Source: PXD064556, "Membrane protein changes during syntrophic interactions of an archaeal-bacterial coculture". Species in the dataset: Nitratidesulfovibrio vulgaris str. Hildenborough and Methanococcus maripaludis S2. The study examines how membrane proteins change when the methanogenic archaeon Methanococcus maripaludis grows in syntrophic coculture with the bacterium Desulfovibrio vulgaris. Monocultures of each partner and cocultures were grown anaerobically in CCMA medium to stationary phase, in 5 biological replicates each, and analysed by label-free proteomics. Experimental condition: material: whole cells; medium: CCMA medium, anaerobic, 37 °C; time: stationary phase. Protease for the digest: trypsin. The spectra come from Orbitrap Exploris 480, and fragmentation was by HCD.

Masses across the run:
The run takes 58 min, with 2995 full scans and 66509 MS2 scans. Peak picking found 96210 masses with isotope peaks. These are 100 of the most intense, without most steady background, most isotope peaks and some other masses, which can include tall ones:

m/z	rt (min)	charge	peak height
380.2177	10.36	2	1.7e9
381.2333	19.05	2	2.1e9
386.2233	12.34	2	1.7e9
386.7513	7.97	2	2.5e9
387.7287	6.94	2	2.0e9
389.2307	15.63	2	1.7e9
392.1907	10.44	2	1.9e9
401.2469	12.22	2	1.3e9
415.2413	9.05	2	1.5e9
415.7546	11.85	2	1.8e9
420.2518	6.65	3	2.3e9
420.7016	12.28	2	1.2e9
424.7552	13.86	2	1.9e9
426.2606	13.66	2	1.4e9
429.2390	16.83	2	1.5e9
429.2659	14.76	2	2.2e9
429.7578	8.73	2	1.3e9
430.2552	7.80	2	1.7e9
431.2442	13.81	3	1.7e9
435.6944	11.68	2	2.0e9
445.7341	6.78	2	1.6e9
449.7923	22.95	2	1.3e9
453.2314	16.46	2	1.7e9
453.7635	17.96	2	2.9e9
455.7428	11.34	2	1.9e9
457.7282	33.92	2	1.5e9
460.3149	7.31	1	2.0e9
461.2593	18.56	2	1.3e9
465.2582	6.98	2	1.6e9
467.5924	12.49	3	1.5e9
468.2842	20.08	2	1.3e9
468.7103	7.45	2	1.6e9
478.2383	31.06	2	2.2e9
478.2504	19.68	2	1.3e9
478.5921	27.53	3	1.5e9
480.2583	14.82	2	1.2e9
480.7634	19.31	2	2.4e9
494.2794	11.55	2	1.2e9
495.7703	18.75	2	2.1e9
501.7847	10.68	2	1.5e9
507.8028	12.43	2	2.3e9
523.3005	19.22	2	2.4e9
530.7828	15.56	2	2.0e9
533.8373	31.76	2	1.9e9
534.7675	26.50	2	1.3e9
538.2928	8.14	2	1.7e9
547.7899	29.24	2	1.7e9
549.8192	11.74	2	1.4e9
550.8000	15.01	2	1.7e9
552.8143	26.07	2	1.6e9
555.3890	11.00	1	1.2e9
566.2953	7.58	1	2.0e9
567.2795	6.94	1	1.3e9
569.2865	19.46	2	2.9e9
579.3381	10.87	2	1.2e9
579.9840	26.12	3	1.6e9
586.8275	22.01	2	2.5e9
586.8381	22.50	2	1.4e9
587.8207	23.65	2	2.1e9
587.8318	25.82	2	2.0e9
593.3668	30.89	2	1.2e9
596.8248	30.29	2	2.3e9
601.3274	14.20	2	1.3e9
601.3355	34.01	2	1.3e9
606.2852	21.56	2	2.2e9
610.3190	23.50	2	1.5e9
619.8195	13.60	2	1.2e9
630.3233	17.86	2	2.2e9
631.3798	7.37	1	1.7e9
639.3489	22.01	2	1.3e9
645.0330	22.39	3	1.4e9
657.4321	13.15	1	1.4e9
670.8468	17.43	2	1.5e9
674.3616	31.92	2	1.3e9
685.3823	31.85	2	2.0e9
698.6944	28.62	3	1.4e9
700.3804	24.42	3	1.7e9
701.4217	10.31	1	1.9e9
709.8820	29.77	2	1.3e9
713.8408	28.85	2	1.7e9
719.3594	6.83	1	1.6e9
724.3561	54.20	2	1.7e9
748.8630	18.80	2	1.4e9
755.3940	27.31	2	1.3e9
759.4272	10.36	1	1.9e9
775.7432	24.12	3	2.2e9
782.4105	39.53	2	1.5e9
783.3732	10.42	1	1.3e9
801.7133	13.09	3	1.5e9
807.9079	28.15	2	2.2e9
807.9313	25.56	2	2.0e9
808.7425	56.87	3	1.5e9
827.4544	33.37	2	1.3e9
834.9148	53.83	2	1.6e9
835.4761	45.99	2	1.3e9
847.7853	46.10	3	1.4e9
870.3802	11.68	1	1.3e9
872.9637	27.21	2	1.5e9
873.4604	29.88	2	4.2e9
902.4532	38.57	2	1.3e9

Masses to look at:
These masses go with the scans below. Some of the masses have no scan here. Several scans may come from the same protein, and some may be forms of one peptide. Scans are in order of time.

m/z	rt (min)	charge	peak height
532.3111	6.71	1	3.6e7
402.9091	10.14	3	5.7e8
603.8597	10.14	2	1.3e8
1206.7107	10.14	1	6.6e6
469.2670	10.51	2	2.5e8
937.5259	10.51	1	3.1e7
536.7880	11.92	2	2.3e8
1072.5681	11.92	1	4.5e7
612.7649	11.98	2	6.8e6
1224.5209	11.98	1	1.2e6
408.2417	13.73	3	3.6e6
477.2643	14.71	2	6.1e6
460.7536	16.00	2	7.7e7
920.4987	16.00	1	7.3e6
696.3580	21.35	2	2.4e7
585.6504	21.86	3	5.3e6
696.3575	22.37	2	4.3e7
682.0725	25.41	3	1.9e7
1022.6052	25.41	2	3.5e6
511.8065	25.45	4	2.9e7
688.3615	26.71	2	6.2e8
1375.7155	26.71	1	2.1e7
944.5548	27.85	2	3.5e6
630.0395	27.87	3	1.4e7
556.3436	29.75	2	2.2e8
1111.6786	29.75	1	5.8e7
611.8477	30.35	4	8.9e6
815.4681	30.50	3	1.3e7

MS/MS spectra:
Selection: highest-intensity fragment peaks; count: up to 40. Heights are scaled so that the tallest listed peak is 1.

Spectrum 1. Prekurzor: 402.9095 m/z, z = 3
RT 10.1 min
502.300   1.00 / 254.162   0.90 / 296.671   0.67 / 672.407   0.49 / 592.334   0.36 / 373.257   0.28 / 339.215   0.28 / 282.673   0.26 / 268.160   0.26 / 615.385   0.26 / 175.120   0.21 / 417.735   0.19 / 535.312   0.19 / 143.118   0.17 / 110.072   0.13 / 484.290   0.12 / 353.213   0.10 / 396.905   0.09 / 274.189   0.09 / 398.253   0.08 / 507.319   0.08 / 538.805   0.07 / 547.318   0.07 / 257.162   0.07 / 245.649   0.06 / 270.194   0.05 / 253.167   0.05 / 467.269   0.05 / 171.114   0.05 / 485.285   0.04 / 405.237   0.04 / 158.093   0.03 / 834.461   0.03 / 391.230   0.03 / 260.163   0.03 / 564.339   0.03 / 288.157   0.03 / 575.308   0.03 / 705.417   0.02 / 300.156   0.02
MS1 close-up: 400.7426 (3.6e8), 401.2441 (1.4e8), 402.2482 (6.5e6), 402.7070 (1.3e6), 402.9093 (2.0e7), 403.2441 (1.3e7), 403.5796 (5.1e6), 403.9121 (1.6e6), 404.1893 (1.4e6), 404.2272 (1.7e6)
Match: LRQHGIEVVR
Confidence: 99%
Assignments: [(175.120, "y1"), (274.189, "y2"), (373.257, "y3"), (502.300, "y4"), (615.385, "y5"), (672.407, "y6"), (405.237, "y7²⁺"), (547.318, "y9²⁺"), (270.194, "b2"), (398.253, "b3"), (535.312, "b4"), (268.160, "b4²⁺"), (592.334, "b5"), (296.671, "b5²⁺"), (705.417, "b6"), (353.213, "b6²⁺"), (834.461, "b7"), (417.735, "b7²⁺"), (467.269, "b8²⁺"), (158.093, "y1-NH3"), (257.162, "y2-NH3"), (484.290, "y4-H2O"), (538.805, "y9-NH3²⁺"), (253.167, "b2-NH3"), (575.308, "b5-NH3"), (288.157, "b5-NH3²⁺"), (507.319, "a4"), (564.339, "a5"), (396.905, "parent-H2O³⁺"), (143.118, "int GI-CO"), (171.114, "int GI"), (300.156, "int GIE"), (110.072, "imm(H)")]

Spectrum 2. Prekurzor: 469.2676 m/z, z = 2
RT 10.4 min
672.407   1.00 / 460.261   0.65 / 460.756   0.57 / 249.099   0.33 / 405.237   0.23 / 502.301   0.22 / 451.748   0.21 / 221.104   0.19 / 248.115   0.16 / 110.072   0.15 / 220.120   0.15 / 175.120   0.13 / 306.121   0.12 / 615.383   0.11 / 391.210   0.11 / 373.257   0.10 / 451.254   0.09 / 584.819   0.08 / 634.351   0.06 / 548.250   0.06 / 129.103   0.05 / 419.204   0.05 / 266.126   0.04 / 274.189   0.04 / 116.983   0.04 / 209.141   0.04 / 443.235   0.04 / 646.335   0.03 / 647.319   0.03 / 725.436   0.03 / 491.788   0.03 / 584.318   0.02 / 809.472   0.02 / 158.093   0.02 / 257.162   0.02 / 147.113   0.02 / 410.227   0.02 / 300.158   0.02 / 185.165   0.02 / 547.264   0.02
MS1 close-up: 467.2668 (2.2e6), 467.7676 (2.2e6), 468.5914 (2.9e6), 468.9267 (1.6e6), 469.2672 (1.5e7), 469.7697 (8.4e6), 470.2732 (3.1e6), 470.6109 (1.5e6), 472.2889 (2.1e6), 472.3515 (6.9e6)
Compared with scan 1, the neutral mass is about 269.19 Da lighter. Shared peaks include scan 1's y1, y2, y3, y4, y5, y6 and y7²⁺. Shifted by that mass: that scan's b4 to 266.126 (b2 here).
Match: QHGIEVVR
Confidence: 99%
Assignments: [(175.120, "y1"), (274.189, "y2"), (373.257, "y3"), (502.301, "y4"), (615.383, "y5"), (672.407, "y6"), (809.472, "y7"), (405.237, "y7²⁺"), (266.126, "b2"), (158.093, "y1-NH3"), (257.162, "y2-NH3"), (248.115, "b2-H2O"), (249.099, "b2-NH3"), (306.121, "b3-NH3"), (419.204, "b4-NH3"), (547.264, "b5-H2O"), (548.250, "b5-NH3"), (646.335, "b6-H2O"), (647.319, "b6-NH3"), (460.261, "parent-H2O²⁺"), (460.756, "parent-NH3²⁺"), (300.158, "int GIE"), (110.072, "imm(H)")]

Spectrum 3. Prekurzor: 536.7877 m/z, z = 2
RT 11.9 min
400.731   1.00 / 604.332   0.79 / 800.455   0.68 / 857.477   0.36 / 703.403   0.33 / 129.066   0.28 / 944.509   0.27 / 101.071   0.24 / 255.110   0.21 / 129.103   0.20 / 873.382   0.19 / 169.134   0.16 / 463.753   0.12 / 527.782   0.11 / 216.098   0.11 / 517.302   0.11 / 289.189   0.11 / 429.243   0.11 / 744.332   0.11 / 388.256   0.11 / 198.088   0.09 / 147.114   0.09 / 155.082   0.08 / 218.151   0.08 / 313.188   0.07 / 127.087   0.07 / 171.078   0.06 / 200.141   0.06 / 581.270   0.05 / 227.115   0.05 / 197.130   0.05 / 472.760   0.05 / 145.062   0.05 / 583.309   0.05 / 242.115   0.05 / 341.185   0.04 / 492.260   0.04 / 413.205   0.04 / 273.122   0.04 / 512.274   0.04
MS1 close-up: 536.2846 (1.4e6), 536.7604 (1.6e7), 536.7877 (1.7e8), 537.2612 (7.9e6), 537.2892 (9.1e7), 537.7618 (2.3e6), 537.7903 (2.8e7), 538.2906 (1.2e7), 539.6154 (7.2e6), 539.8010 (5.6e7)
Match: GASGPVSEVAAK
Confidence: 99%
Assignments: [(147.114, "y1"), (218.151, "y2"), (289.189, "y3"), (388.256, "y4"), (517.302, "y5"), (604.332, "y6"), (703.403, "y7"), (800.455, "y8"), (400.731, "y8²⁺"), (857.477, "y9"), (429.243, "y9²⁺"), (944.509, "y10"), (472.760, "y10²⁺"), (129.066, "b2"), (216.098, "b3"), (273.122, "b4"), (129.103, "y1-H2O"), (200.141, "y2-H2O"), (463.753, "y10-H2O²⁺"), (198.088, "b3-H2O"), (255.110, "b4-H2O"), (101.071, "a2"), (527.782, "parent-H2O²⁺"), (127.087, "int GP-CO"), (145.062, "int SG"), (155.082, "int GP"), (169.134, "int PV-CO"), (197.130, "int PV"), (242.115, "int SGP"), (341.185, "int SGPV"), (413.205, "int PVSE"), (512.274, "int PVSEV"), (583.309, "int PVSEVA")]

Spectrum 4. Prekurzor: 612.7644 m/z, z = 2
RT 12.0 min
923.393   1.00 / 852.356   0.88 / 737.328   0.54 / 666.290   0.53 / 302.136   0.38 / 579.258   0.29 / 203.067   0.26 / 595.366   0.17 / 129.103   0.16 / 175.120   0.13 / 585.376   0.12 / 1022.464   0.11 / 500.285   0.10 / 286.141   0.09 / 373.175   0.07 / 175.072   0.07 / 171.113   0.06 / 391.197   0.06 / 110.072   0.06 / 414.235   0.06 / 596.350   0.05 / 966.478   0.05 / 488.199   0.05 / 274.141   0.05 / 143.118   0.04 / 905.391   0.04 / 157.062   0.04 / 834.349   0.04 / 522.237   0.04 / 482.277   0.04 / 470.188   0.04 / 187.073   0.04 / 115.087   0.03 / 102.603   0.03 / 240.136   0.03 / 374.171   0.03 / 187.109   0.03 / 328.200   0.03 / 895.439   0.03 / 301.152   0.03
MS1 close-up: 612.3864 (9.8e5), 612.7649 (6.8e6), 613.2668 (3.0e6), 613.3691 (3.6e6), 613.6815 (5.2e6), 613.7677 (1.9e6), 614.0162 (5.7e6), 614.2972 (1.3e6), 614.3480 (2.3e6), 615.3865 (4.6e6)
Match: SDVADASGMSER
Confidence: 99%
Assignments: [(175.120, "y1"), (391.197, "y3"), (522.237, "y4"), (579.258, "y5"), (666.290, "y6"), (737.328, "y7"), (852.356, "y8"), (923.393, "y9"), (1022.464, "y10"), (203.067, "b2"), (302.136, "b3"), (373.175, "b4"), (488.199, "b5"), (374.171, "y3-NH3"), (834.349, "y8-H2O"), (905.391, "y9-H2O"), (470.188, "b5-H2O"), (175.072, "a2"), (274.141, "a3"), (143.118, "int VA-CO"), (171.113, "int VA"), (187.073, "int AD"), (286.141, "int DVA")]

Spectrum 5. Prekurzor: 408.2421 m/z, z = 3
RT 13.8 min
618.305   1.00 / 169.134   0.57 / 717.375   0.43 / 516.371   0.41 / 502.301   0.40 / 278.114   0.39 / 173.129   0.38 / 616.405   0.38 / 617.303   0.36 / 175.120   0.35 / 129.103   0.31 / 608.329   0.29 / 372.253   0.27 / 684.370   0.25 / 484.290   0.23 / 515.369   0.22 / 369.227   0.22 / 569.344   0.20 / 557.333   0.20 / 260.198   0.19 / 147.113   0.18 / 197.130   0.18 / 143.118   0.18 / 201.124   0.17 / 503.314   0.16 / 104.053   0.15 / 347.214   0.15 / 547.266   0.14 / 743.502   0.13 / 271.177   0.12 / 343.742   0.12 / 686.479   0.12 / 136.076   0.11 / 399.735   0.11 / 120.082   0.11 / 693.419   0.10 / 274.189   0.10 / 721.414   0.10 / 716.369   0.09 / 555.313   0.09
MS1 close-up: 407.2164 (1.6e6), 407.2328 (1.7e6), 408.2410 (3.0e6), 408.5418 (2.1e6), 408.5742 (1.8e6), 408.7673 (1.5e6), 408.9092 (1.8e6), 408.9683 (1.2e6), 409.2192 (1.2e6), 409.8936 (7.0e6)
Compared with scan 1, the neutral mass is about 16.00 Da heavier. Recurring here: scan 1's y1, y2 and y4. Shifted by that mass, divided by the ion's charge: scan 1's b5 to 608.329, b6 to 721.414, y9²⁺ to 555.313.
Match: LRQH[+15.9949]GIEVVR
Confidence: 70%
Lower-ranked matches: none of these 30%
Assignments: [(175.120, "y1"), (274.189, "y2"), (502.301, "y4"), (555.313, "y9²⁺"), (608.329, "b5"), (721.414, "b6"), (484.290, "y4-H2O"), (693.419, "a6")]

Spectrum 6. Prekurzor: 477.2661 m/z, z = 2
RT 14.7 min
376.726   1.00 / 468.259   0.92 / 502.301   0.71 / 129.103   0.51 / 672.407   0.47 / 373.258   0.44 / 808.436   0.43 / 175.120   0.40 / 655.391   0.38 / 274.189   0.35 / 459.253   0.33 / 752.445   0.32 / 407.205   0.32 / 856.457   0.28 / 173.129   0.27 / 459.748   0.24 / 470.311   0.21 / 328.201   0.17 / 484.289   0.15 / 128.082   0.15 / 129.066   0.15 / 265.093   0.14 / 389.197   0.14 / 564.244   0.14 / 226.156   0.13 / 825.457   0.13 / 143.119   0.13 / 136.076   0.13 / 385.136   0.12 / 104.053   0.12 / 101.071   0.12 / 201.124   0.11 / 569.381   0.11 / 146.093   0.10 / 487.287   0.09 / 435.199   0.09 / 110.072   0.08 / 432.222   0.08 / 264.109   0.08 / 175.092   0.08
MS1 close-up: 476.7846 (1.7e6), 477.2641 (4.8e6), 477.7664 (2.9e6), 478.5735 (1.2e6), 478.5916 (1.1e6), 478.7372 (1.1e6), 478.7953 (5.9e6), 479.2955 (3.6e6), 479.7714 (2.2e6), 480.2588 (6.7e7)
Compared with scan 2, this peptide measures about 16.00 Da heavier. The peaks in common include that scan's y1, y2, y3, y4 and y6. Moved by the same mass: that scan's y7 to 825.457.
Match: QH[+15.9949]GIEVVR
Confidence: 90%
Assignments: [(175.120, "y1"), (274.189, "y2"), (373.258, "y3"), (502.301, "y4"), (672.407, "y6"), (825.457, "y7"), (484.289, "y4-H2O"), (808.436, "y7-NH3"), (264.109, "b2-H2O"), (265.093, "b2-NH3"), (435.199, "b4-NH3"), (564.244, "b5-NH3"), (101.071, "a1"), (468.259, "parent-H2O²⁺"), (110.072, "imm(H)")]

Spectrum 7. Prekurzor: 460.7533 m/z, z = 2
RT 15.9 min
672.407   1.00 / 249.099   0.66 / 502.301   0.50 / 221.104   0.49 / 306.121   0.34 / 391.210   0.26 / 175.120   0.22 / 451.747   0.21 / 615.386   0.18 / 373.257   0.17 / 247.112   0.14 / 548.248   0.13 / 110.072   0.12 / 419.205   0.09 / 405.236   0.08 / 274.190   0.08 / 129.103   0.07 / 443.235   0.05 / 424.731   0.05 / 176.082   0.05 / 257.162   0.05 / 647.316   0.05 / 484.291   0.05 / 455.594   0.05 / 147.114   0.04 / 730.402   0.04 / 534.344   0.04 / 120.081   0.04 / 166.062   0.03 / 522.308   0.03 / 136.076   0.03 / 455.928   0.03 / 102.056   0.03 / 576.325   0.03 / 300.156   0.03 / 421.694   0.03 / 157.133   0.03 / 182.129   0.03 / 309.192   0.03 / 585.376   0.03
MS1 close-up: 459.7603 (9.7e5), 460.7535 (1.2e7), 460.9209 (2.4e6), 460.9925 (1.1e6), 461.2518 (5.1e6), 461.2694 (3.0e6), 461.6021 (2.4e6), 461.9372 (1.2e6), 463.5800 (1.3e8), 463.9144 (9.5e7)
Compared with scan 2, this peptide measures about 17.03 Da lighter. Shared peaks include scan 2's y1, y2, y3, y4, y5, y6 and y7²⁺. Shifted by that mass: scan 2's b2 to 249.099.
Match: [-17.0265]-QHGIEVVR
Confidence: 99%
Assignments: [(175.120, "y1"), (274.190, "y2"), (373.257, "y3"), (502.301, "y4"), (615.386, "y5"), (672.407, "y6"), (405.236, "y7²⁺"), (249.099, "b2"), (306.121, "b3"), (419.205, "b4"), (548.248, "b5"), (647.316, "b6"), (257.162, "y2-NH3"), (484.291, "y4-H2O"), (221.104, "a2"), (391.210, "a4"), (451.747, "parent-H2O²⁺"), (300.156, "int GIE"), (102.056, "imm(E)"), (110.072, "imm(H)")]

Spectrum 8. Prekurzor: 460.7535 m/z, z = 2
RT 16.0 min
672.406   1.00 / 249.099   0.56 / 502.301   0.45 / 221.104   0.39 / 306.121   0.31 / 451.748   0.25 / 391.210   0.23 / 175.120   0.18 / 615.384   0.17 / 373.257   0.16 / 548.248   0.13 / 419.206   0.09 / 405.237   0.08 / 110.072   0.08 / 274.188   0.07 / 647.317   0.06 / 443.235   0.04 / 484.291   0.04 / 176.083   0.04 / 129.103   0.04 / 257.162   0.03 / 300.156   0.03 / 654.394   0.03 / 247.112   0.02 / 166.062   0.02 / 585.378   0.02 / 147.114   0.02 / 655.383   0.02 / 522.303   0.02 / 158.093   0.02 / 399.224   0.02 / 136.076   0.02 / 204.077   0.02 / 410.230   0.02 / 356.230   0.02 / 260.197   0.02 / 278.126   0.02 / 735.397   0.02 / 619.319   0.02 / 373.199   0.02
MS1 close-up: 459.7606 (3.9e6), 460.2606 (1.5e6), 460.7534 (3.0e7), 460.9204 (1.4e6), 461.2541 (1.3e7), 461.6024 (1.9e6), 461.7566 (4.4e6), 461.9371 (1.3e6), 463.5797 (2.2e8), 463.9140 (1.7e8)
The same precursor as scan 7 and at about the same time. Shared peaks include scan 7's b6, y1, y2, y3, y4, y5, y6 and y7²⁺.
Match: [-17.0265]-QHGIEVVR
Confidence: 99%
Assignments: [(175.120, "y1"), (274.188, "y2"), (373.257, "y3"), (502.301, "y4"), (615.384, "y5"), (672.406, "y6"), (405.237, "y7²⁺"), (249.099, "b2"), (306.121, "b3"), (419.206, "b4"), (548.248, "b5"), (647.317, "b6"), (158.093, "y1-NH3"), (257.162, "y2-NH3"), (356.230, "y3-NH3"), (484.291, "y4-H2O"), (654.394, "y6-H2O"), (655.383, "y6-NH3"), (221.104, "a2"), (278.126, "a3"), (391.210, "a4"), (619.319, "a6"), (451.748, "parent-H2O²⁺"), (300.156, "int GIE"), (399.224, "int GIEV"), (110.072, "imm(H)")]

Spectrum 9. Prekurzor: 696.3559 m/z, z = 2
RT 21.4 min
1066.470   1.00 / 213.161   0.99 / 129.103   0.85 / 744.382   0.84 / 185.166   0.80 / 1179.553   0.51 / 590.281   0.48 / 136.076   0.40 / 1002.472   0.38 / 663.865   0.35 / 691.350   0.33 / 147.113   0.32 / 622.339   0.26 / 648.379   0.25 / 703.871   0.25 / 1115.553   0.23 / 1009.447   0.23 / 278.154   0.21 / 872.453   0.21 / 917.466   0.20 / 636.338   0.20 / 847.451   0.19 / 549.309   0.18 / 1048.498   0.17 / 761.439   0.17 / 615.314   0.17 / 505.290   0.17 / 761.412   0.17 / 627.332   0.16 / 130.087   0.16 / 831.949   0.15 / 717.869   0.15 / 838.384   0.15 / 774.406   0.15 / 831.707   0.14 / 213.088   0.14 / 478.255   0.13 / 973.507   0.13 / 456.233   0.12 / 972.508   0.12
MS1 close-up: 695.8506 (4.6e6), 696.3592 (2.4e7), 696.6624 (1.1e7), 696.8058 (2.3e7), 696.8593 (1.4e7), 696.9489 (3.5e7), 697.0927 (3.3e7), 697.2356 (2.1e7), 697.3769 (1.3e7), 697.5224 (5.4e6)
Match: VLLGGNM[+15.9949]GEGAVMK
Confidence: 99%
Assignments: [(147.113, "y1"), (278.154, "y2"), (691.350, "y7"), (838.384, "y8"), (1009.447, "y10"), (1066.470, "y11"), (1179.553, "y12"), (590.281, "y12²⁺"), (213.161, "b2"), (129.103, "y1-H2O"), (130.087, "y1-NH3"), (1002.472, "y11-CH4SO"), (1115.553, "y12-CH4SO"), (185.166, "a2")]

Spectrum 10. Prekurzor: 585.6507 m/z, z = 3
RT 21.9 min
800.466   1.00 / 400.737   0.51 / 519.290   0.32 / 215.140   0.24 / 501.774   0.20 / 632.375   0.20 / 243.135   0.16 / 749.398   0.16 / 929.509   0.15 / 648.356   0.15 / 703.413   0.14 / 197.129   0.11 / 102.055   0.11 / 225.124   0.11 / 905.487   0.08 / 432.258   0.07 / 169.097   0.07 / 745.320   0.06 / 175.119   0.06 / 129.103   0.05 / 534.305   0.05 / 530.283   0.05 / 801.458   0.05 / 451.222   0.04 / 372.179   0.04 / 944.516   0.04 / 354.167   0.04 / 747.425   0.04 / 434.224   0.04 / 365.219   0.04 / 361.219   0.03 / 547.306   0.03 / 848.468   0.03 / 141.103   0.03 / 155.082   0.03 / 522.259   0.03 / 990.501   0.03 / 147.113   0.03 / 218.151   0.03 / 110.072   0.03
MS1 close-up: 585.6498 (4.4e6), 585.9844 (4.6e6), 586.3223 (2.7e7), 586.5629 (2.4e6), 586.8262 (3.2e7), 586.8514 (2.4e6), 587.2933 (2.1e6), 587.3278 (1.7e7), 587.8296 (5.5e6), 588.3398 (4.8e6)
Match: ELAAHGLSGTAVTITDAK
Confidence: 90%
Assignments: [(147.113, "y1"), (218.151, "y2"), (434.224, "y4"), (547.306, "y5"), (648.356, "y6"), (747.425, "y7"), (243.135, "b2"), (522.259, "b5"), (129.103, "y1-H2O"), (530.283, "y5-NH3"), (800.466, "y8-H2O"), (400.737, "y8-H2O²⁺"), (225.124, "b2-H2O"), (990.501, "b11-H2O"), (102.055, "a1"), (215.140, "a2"), (110.072, "imm(H)")]

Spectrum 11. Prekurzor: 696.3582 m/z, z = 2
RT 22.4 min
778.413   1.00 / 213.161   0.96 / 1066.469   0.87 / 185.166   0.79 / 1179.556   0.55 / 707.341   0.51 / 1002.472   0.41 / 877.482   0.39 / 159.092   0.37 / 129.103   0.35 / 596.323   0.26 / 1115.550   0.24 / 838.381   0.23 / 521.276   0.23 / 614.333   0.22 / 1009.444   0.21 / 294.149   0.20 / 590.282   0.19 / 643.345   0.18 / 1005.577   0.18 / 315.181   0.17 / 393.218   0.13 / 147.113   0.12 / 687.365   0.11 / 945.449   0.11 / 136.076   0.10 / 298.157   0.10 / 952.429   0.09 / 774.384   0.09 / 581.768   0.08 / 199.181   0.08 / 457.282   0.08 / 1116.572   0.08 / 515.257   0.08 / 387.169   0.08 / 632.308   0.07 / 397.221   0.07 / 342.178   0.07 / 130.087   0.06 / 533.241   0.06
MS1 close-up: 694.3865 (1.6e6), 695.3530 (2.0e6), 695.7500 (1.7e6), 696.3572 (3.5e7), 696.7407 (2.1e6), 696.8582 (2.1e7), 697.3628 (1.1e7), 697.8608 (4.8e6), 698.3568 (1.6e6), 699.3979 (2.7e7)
Same precursor as scan 9. A modification may sit on another residue here, which would move the fragments between the two sites. Shared peaks include scan 9's b2, y1, y8, y10, y11, y12 and y12²⁺.
Match: VLLGGNMGEGAVM[+15.9949]K
Confidence: 99%
Assignments: [(147.113, "y1"), (294.149, "y2"), (393.218, "y3"), (521.276, "y5"), (707.341, "y7"), (838.381, "y8"), (952.429, "y9"), (1009.444, "y10"), (1066.469, "y11"), (1179.556, "y12"), (590.282, "y12²⁺"), (213.161, "b2"), (129.103, "y1-H2O"), (130.087, "y1-NH3"), (457.282, "y5-CH4SO"), (632.308, "y6-H2O"), (643.345, "y7-CH4SO"), (774.384, "y8-CH4SO"), (945.449, "y10-CH4SO"), (1002.472, "y11-CH4SO"), (1115.550, "y12-CH4SO"), (581.768, "y12-NH3²⁺"), (185.166, "a2"), (342.178, "int LGGN")]
Likely interfering peptide: EAWKVPANSYVK, 2+, precursor 696.37. Ions: b3 387.169, b5 614.333, y7 778.413, y8 877.482, y9 1005.577

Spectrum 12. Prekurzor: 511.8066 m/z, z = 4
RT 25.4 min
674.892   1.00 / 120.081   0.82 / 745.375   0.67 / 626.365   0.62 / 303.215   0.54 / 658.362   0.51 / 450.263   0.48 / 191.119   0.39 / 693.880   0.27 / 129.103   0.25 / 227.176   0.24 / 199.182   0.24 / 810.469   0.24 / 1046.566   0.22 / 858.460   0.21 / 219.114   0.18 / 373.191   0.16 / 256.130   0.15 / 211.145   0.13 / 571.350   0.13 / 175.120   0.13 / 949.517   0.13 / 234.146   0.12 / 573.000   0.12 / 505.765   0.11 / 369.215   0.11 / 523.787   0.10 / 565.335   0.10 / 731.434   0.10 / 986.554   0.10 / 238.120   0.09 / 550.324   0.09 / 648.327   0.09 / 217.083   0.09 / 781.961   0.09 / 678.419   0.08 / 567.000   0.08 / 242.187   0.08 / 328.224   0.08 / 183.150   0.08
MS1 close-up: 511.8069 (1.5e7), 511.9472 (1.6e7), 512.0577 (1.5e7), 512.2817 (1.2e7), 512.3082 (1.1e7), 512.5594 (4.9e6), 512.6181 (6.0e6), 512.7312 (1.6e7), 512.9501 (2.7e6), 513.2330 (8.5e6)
Match: ILTPGTLPPQIRPIEDKR
Confidence: 99%
Assignments: [(175.120, "y1"), (303.215, "y2"), (626.365, "y10²⁺"), (674.892, "y11²⁺"), (450.263, "y11³⁺"), (731.434, "y12²⁺"), (781.961, "y13²⁺"), (810.469, "y14²⁺"), (573.000, "y15³⁺"), (227.176, "b2"), (328.224, "b3"), (565.335, "b6-H2O"), (678.419, "b7-H2O"), (199.182, "a2"), (183.150, "int LP-CO"), (211.145, "int LP"), (238.120, "int TPG-H2O"), (256.130, "int TPG"), (369.215, "int LTPG")]
Likely interfering peptide: FASELKLPGEVESK, 3+, precursor 511.95. Ions: b2 219.114, y2 234.146, y6 648.327, y7 745.375, y8 858.460, y9 986.554

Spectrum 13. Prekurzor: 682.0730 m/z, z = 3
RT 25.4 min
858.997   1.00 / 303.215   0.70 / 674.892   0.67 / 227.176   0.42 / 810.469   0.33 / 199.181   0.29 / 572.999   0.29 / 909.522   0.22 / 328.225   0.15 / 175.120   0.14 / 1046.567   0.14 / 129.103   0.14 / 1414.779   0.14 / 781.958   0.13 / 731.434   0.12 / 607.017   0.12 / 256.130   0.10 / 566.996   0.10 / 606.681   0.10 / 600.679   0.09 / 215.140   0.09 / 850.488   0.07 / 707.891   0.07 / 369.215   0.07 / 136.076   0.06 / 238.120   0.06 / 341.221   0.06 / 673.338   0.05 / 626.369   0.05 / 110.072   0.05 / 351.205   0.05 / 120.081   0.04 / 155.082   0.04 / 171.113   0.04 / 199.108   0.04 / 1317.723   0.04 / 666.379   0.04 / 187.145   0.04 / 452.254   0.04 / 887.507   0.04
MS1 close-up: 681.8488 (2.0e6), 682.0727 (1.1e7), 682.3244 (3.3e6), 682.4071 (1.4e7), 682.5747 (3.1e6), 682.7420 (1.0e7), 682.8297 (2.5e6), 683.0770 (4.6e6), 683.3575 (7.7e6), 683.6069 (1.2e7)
The same neutral mass as scan 12, at another charge and at about the same time. Recurring here: that scan's y1, y2, y10²⁺, y11²⁺, y12²⁺, y13²⁺, y14²⁺ and y15³⁺.
Match: ILTPGTLPPQIRPIEDKR
Confidence: 99%
Assignments: [(175.120, "y1"), (303.215, "y2"), (626.369, "y10²⁺"), (674.892, "y11²⁺"), (731.434, "y12²⁺"), (781.958, "y13²⁺"), (810.469, "y14²⁺"), (858.997, "y15²⁺"), (572.999, "y15³⁺"), (909.522, "y16²⁺"), (606.681, "y16³⁺"), (227.176, "b2"), (328.225, "b3"), (666.379, "y11-NH3²⁺"), (850.488, "y15-NH3²⁺"), (199.181, "a2"), (155.082, "int PG"), (171.113, "int TP-CO"), (187.145, "int LT-CO"), (199.108, "int TP"), (215.140, "int LT"), (238.120, "int TPG-H2O"), (256.130, "int TPG"), (369.215, "int LTPG"), (607.017, "y16³⁺ 13C")]

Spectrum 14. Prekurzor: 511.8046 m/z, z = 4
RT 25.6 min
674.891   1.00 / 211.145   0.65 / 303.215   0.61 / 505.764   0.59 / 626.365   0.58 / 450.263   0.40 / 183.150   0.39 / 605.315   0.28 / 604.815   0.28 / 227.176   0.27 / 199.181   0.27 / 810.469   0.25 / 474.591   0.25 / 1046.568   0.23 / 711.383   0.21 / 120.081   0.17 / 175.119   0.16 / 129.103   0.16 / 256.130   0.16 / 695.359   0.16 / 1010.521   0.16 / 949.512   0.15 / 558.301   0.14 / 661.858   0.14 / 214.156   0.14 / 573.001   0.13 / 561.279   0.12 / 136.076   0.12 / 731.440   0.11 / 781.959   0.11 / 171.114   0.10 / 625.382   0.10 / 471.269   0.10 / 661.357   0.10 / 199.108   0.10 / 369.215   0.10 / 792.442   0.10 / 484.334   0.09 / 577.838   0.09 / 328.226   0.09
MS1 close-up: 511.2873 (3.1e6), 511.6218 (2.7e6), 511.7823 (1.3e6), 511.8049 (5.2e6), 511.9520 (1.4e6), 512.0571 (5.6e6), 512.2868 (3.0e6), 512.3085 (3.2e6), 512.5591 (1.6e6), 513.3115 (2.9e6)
Same neutral mass as scan 13, at another charge and at about the same time. Shared peaks include that scan's y1, y2, y10²⁺, y11²⁺, y12²⁺, y13²⁺, y14²⁺ and y15³⁺.
Match: ILTPGTLPPQIRPIEDKR
Confidence: 99%
Assignments: [(175.119, "y1"), (303.215, "y2"), (577.838, "y9²⁺"), (626.365, "y10²⁺"), (674.891, "y11²⁺"), (450.263, "y11³⁺"), (731.440, "y12²⁺"), (781.959, "y13²⁺"), (810.469, "y14²⁺"), (573.001, "y15³⁺"), (227.176, "b2"), (328.226, "b3"), (199.181, "a2"), (171.114, "int TP-CO"), (183.150, "int LP-CO"), (199.108, "int TP"), (211.145, "int LP"), (256.130, "int TPG"), (369.215, "int LTPG")]

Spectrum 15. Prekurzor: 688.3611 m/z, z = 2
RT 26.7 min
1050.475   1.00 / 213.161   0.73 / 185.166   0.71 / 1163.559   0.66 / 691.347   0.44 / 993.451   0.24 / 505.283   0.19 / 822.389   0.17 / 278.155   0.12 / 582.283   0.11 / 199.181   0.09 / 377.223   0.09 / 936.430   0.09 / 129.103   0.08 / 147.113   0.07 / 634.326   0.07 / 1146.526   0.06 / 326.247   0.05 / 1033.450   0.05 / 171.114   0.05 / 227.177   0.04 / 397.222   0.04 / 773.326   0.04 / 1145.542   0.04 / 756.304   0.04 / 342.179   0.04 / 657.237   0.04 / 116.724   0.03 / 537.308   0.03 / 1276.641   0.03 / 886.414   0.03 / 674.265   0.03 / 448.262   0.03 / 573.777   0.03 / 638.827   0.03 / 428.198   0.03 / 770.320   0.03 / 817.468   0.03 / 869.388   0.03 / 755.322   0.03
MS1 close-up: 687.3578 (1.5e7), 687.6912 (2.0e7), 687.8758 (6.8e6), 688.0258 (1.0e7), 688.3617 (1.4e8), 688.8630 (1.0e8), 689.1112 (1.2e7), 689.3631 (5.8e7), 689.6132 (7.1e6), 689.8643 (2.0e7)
Against scan 9, the neutral mass is about 15.99 Da lighter. Shared peaks include scan 9's b2, y1, y2 and y7. Shifted by that mass, divided by the ion's charge: scan 9's y8 to 822.389, y10 to 993.451, y11 to 1050.475, y12 to 1163.559, y12²⁺ to 582.283.
Match: VLLGGNMGEGAVMK
Confidence: 99%
Assignments: [(147.113, "y1"), (278.155, "y2"), (377.223, "y3"), (448.262, "y4"), (505.283, "y5"), (634.326, "y6"), (691.347, "y7"), (822.389, "y8"), (936.430, "y9"), (993.451, "y10"), (1050.475, "y11"), (1163.559, "y12"), (582.283, "y12²⁺"), (1276.641, "y13"), (638.827, "y13²⁺"), (213.161, "b2"), (326.247, "b3"), (129.103, "y1-H2O"), (1033.450, "y11-NH3"), (1145.542, "y12-H2O"), (1146.526, "y12-NH3"), (537.308, "b6-NH3"), (185.166, "a2"), (171.114, "int LG"), (199.181, "int LL-CO"), (227.177, "int LL"), (342.179, "int LGGN")]

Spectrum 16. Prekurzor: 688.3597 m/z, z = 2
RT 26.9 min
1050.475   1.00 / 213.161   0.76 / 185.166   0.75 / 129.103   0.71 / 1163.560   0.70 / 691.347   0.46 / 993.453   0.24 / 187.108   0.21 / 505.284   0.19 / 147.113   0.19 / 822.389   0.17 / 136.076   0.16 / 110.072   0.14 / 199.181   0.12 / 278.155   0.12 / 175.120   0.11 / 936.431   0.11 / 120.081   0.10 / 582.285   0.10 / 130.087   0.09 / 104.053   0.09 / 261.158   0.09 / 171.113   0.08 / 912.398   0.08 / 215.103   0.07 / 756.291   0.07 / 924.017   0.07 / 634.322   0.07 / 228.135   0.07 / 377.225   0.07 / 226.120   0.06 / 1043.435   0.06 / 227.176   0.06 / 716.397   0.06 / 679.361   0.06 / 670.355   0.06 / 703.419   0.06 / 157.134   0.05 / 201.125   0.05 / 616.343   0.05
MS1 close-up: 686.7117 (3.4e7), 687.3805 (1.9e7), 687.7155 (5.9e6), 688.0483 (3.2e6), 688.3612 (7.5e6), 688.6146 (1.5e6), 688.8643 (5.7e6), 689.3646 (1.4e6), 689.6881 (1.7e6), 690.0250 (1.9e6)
Same precursor as scan 15 and at about the same time. The peaks in common include scan 15's y6, y7, y8, y9, y10, y11, y12 and y12²⁺.
Match: VLLGGNMGEGAVMK
Confidence: 99%
Assignments: [(147.113, "y1"), (278.155, "y2"), (377.225, "y3"), (505.284, "y5"), (634.322, "y6"), (691.347, "y7"), (822.389, "y8"), (936.431, "y9"), (993.453, "y10"), (1050.475, "y11"), (1163.560, "y12"), (582.285, "y12²⁺"), (213.161, "b2"), (129.103, "y1-H2O"), (130.087, "y1-NH3"), (185.166, "a2"), (679.361, "parent-H2O²⁺"), (171.113, "int LG"), (199.181, "int LL-CO"), (227.176, "int LL"), (228.135, "int LGG"), (104.053, "imm(M)")]

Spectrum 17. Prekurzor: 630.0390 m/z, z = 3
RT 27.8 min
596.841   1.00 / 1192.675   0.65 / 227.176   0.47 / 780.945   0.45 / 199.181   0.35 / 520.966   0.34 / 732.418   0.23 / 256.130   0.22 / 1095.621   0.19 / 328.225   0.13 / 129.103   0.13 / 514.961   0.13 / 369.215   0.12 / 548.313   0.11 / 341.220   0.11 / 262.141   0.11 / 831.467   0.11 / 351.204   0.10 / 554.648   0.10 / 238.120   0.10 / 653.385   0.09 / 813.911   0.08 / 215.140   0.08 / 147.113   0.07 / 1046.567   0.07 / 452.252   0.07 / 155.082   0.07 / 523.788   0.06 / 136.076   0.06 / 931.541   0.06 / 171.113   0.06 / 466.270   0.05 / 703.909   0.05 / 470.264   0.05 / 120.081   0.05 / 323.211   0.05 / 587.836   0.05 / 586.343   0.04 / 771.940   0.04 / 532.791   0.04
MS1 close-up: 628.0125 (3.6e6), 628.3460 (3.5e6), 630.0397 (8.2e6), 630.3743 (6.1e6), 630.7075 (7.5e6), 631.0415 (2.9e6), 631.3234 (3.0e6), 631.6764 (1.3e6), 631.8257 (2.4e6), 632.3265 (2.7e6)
Against scan 14, this peptide measures about 156.09 Da lighter. Shared peaks include that scan's b2 and b3. Shifted by that mass, divided by the ion's charge: that scan's y10²⁺ to 548.313 (y9²⁺ here), y11²⁺ to 596.841 (y10²⁺ here), y12²⁺ to 653.385 (y11²⁺ here), y13²⁺ to 703.909 (y12²⁺ here), y14²⁺ to 732.418 (y13²⁺ here).
Match: ILTPGTLPPQIRPIEDK
Confidence: 99%
Assignments: [(147.113, "y1"), (262.141, "y2"), (1095.621, "y9"), (548.313, "y9²⁺"), (1192.675, "y10"), (596.841, "y10²⁺"), (653.385, "y11²⁺"), (703.909, "y12²⁺"), (732.418, "y13²⁺"), (780.945, "y14²⁺"), (520.966, "y14³⁺"), (831.467, "y15²⁺"), (554.648, "y15³⁺"), (227.176, "b2"), (328.225, "b3"), (129.103, "y1-H2O"), (587.836, "y10-H2O²⁺"), (771.940, "y14-H2O²⁺"), (199.181, "a2"), (155.082, "int PG"), (215.140, "int LT"), (238.120, "int TPG-H2O"), (256.130, "int TPG"), (369.215, "int LTPG"), (466.270, "int PGTLP")]

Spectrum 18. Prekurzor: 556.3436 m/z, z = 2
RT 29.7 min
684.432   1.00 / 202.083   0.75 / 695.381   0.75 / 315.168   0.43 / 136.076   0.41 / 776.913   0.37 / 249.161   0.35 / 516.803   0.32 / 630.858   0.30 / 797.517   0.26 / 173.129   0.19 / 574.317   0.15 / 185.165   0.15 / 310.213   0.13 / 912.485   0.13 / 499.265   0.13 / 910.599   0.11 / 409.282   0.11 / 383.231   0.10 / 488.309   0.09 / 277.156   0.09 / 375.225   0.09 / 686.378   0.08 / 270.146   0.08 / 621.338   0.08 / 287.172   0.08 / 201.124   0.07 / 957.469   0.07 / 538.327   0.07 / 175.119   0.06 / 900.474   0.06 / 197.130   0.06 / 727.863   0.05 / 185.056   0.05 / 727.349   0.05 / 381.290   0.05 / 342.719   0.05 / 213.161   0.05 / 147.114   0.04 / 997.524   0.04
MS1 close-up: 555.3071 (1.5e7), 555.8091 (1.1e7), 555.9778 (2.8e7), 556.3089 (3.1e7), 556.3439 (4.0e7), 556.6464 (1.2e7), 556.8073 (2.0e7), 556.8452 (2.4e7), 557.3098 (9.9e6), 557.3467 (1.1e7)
Match: SNIIPVLVEK
Confidence: 99%
Assignments: [(147.114, "y1"), (375.225, "y3"), (488.309, "y4"), (684.432, "y6"), (342.719, "y6²⁺"), (797.517, "y7"), (910.599, "y8"), (202.083, "b2"), (315.168, "b3"), (185.056, "b2-NH3"), (287.172, "a3"), (310.213, "int IPV"), (409.282, "int PVLV"), (538.327, "int PVLVE")]

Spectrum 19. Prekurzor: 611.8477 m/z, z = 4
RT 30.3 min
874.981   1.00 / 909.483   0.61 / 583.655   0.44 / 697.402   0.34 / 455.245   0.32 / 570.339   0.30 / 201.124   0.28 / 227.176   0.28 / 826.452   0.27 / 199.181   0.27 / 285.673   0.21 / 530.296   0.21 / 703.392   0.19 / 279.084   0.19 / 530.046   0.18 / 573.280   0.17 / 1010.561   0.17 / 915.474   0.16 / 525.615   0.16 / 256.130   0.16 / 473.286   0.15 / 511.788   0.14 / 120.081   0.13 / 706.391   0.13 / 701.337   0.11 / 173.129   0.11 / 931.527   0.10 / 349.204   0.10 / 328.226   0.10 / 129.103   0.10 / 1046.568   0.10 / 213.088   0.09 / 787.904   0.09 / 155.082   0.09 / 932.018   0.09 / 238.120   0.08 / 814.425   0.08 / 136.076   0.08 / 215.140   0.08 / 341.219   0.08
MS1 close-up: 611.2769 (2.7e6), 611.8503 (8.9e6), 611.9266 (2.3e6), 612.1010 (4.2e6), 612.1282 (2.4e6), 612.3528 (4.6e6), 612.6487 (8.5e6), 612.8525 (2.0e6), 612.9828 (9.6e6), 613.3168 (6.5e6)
Relative to scan 12, this peptide measures about 400.16 Da heavier. The peaks in common include scan 12's b2 and b3. Shifted by that mass, divided by the ion's charge: that scan's y2 to 703.392 (y5 here), y10²⁺ to 826.452 (y13²⁺ here), y11²⁺ to 874.981 (y14²⁺ here), y11³⁺ to 583.655 (y14³⁺ here), y12²⁺ to 931.527 (y15²⁺ here).
Match: ILTPGTLPPQIRPIEDKRVWD
Confidence: 90%
Assignments: [(703.392, "y5"), (826.452, "y13²⁺"), (874.981, "y14²⁺"), (583.655, "y14³⁺"), (931.527, "y15²⁺"), (1010.561, "y17²⁺"), (706.391, "y18³⁺"), (530.046, "y18⁴⁺"), (227.176, "b2"), (328.226, "b3"), (199.181, "a2"), (238.120, "int TPG-H2O"), (256.130, "int TPG"), (530.296, "y18⁴⁺ 13C")]

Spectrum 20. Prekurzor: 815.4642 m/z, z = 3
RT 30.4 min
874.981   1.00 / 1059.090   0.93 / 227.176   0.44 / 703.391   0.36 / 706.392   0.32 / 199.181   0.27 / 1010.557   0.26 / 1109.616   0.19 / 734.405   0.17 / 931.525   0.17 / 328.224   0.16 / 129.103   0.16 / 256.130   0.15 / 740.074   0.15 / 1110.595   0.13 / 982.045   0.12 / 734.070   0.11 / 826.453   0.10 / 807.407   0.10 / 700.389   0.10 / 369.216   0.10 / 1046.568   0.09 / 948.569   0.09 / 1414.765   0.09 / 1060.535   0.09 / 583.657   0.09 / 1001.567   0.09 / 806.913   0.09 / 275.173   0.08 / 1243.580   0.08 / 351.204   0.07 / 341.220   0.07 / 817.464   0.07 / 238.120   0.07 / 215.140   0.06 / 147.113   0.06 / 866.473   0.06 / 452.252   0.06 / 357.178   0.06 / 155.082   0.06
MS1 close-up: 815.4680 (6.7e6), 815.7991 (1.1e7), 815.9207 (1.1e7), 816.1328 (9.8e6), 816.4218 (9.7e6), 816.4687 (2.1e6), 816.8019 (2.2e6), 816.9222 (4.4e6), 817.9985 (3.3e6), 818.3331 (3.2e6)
Same neutral mass as scan 19, at another charge and at about the same time. Shared peaks include scan 19's b2, b3, y5, y13²⁺, y14²⁺, y15²⁺, y17²⁺ and y18³⁺.
Match: ILTPGTLPPQIRPIEDKRVWD
Confidence: 90%
Assignments: [(703.391, "y5"), (826.453, "y13²⁺"), (874.981, "y14²⁺"), (931.525, "y15²⁺"), (982.045, "y16²⁺"), (1010.557, "y17²⁺"), (1059.090, "y18²⁺"), (706.392, "y18³⁺"), (1109.616, "y19²⁺"), (740.074, "y19³⁺"), (227.176, "b2"), (328.224, "b3"), (866.473, "y14-NH3²⁺"), (1001.567, "b10-NH3"), (199.181, "a2"), (155.082, "int PG"), (215.140, "int LT"), (238.120, "int TPG-H2O"), (256.130, "int TPG"), (357.178, "int TPGT"), (369.216, "int LTPG")]

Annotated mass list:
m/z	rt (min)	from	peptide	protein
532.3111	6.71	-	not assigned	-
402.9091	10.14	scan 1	LRQHGIEVVR	MTH1175-like domain family protein (Q72FH2)
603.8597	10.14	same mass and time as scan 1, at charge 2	LRQHGIEVVR	MTH1175-like domain family protein (Q72FH2)
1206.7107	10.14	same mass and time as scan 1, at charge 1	LRQHGIEVVR	MTH1175-like domain family protein (Q72FH2)
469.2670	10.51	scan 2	QHGIEVVR	MTH1175-like domain family protein (Q72FH2)
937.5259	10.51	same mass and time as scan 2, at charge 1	QHGIEVVR	MTH1175-like domain family protein (Q72FH2)
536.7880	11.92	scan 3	GASGPVSEVAAK	MTH1175-like domain family protein (Q72FH2)
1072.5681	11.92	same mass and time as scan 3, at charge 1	GASGPVSEVAAK	MTH1175-like domain family protein (Q72FH2)
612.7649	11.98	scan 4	SDVADASGMSER	Uncharacterized protein (Q72C94)
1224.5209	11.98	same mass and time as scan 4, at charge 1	SDVADASGMSER	Uncharacterized protein (Q72C94)
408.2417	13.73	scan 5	LRQH[+15.9949]GIEVVR (uncertain)	MTH1175-like domain family protein (Q72FH2), if the peptide is right
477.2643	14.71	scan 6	QH[+15.9949]GIEVVR	MTH1175-like domain family protein (Q72FH2)
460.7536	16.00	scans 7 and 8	[-17.0265]-QHGIEVVR	MTH1175-like domain family protein (Q72FH2)
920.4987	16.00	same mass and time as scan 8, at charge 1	[-17.0265]-QHGIEVVR	MTH1175-like domain family protein (Q72FH2)
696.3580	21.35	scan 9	VLLGGNM[+15.9949]GEGAVMK	MTH1175-like domain family protein (Q72FH2)
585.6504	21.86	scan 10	ELAAHGLSGTAVTITDAK	Uncharacterized protein (Q72C94)
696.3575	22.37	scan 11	VLLGGNMGEGAVM[+15.9949]K	MTH1175-like domain family protein (Q72FH2)
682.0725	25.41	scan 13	ILTPGTLPPQIRPIEDKR	Phenylacetate-coenzyme A ligase, putative (Q726B2)
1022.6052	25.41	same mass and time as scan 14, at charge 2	ILTPGTLPPQIRPIEDKR	Phenylacetate-coenzyme A ligase, putative (Q726B2)
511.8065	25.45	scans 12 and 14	ILTPGTLPPQIRPIEDKR	Phenylacetate-coenzyme A ligase, putative (Q726B2)
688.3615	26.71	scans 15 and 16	VLLGGNMGEGAVMK	MTH1175-like domain family protein (Q72FH2)
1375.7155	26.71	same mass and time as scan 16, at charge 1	VLLGGNMGEGAVMK	MTH1175-like domain family protein (Q72FH2)
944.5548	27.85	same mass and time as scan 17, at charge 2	ILTPGTLPPQIRPIEDK	Phenylacetate-coenzyme A ligase, putative (Q726B2)
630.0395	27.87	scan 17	ILTPGTLPPQIRPIEDK	Phenylacetate-coenzyme A ligase, putative (Q726B2)
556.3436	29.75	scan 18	SNIIPVLVEK	MTH1175-like domain family protein (Q72FH2)
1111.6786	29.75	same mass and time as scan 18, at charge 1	SNIIPVLVEK	MTH1175-like domain family protein (Q72FH2)
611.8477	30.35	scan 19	ILTPGTLPPQIRPIEDKRVWD	Phenylacetate-coenzyme A ligase, putative (Q726B2)
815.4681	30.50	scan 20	ILTPGTLPPQIRPIEDKRVWD	Phenylacetate-coenzyme A ligase, putative (Q726B2)

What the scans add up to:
- Scans 1, 2, 3, 6, 7, 8, 9, 11, 15, 16 and 18: 5 peptides of MTH1175-like domain family protein (DVU_0241, Q72FH2, Nitratidesulfovibrio vulgaris). These scans cover residues 50-59 and 63-98 of its 125 residues. Scan 5 may belong here too.
- Scans 4 and 10: 2 peptides of Uncharacterized protein (DVU_1390, Q72C94, Nitratidesulfovibrio vulgaris). These scans cover residues 114-125 and 129-146 of its 155 residues.
- Scans 12, 13, 14, 17, 19 and 20: 3 peptides of Phenylacetate-coenzyme A ligase, putative (DVU_3253, Q726B2, Nitratidesulfovibrio vulgaris). These scans cover residues 401-421 of its 421 residues.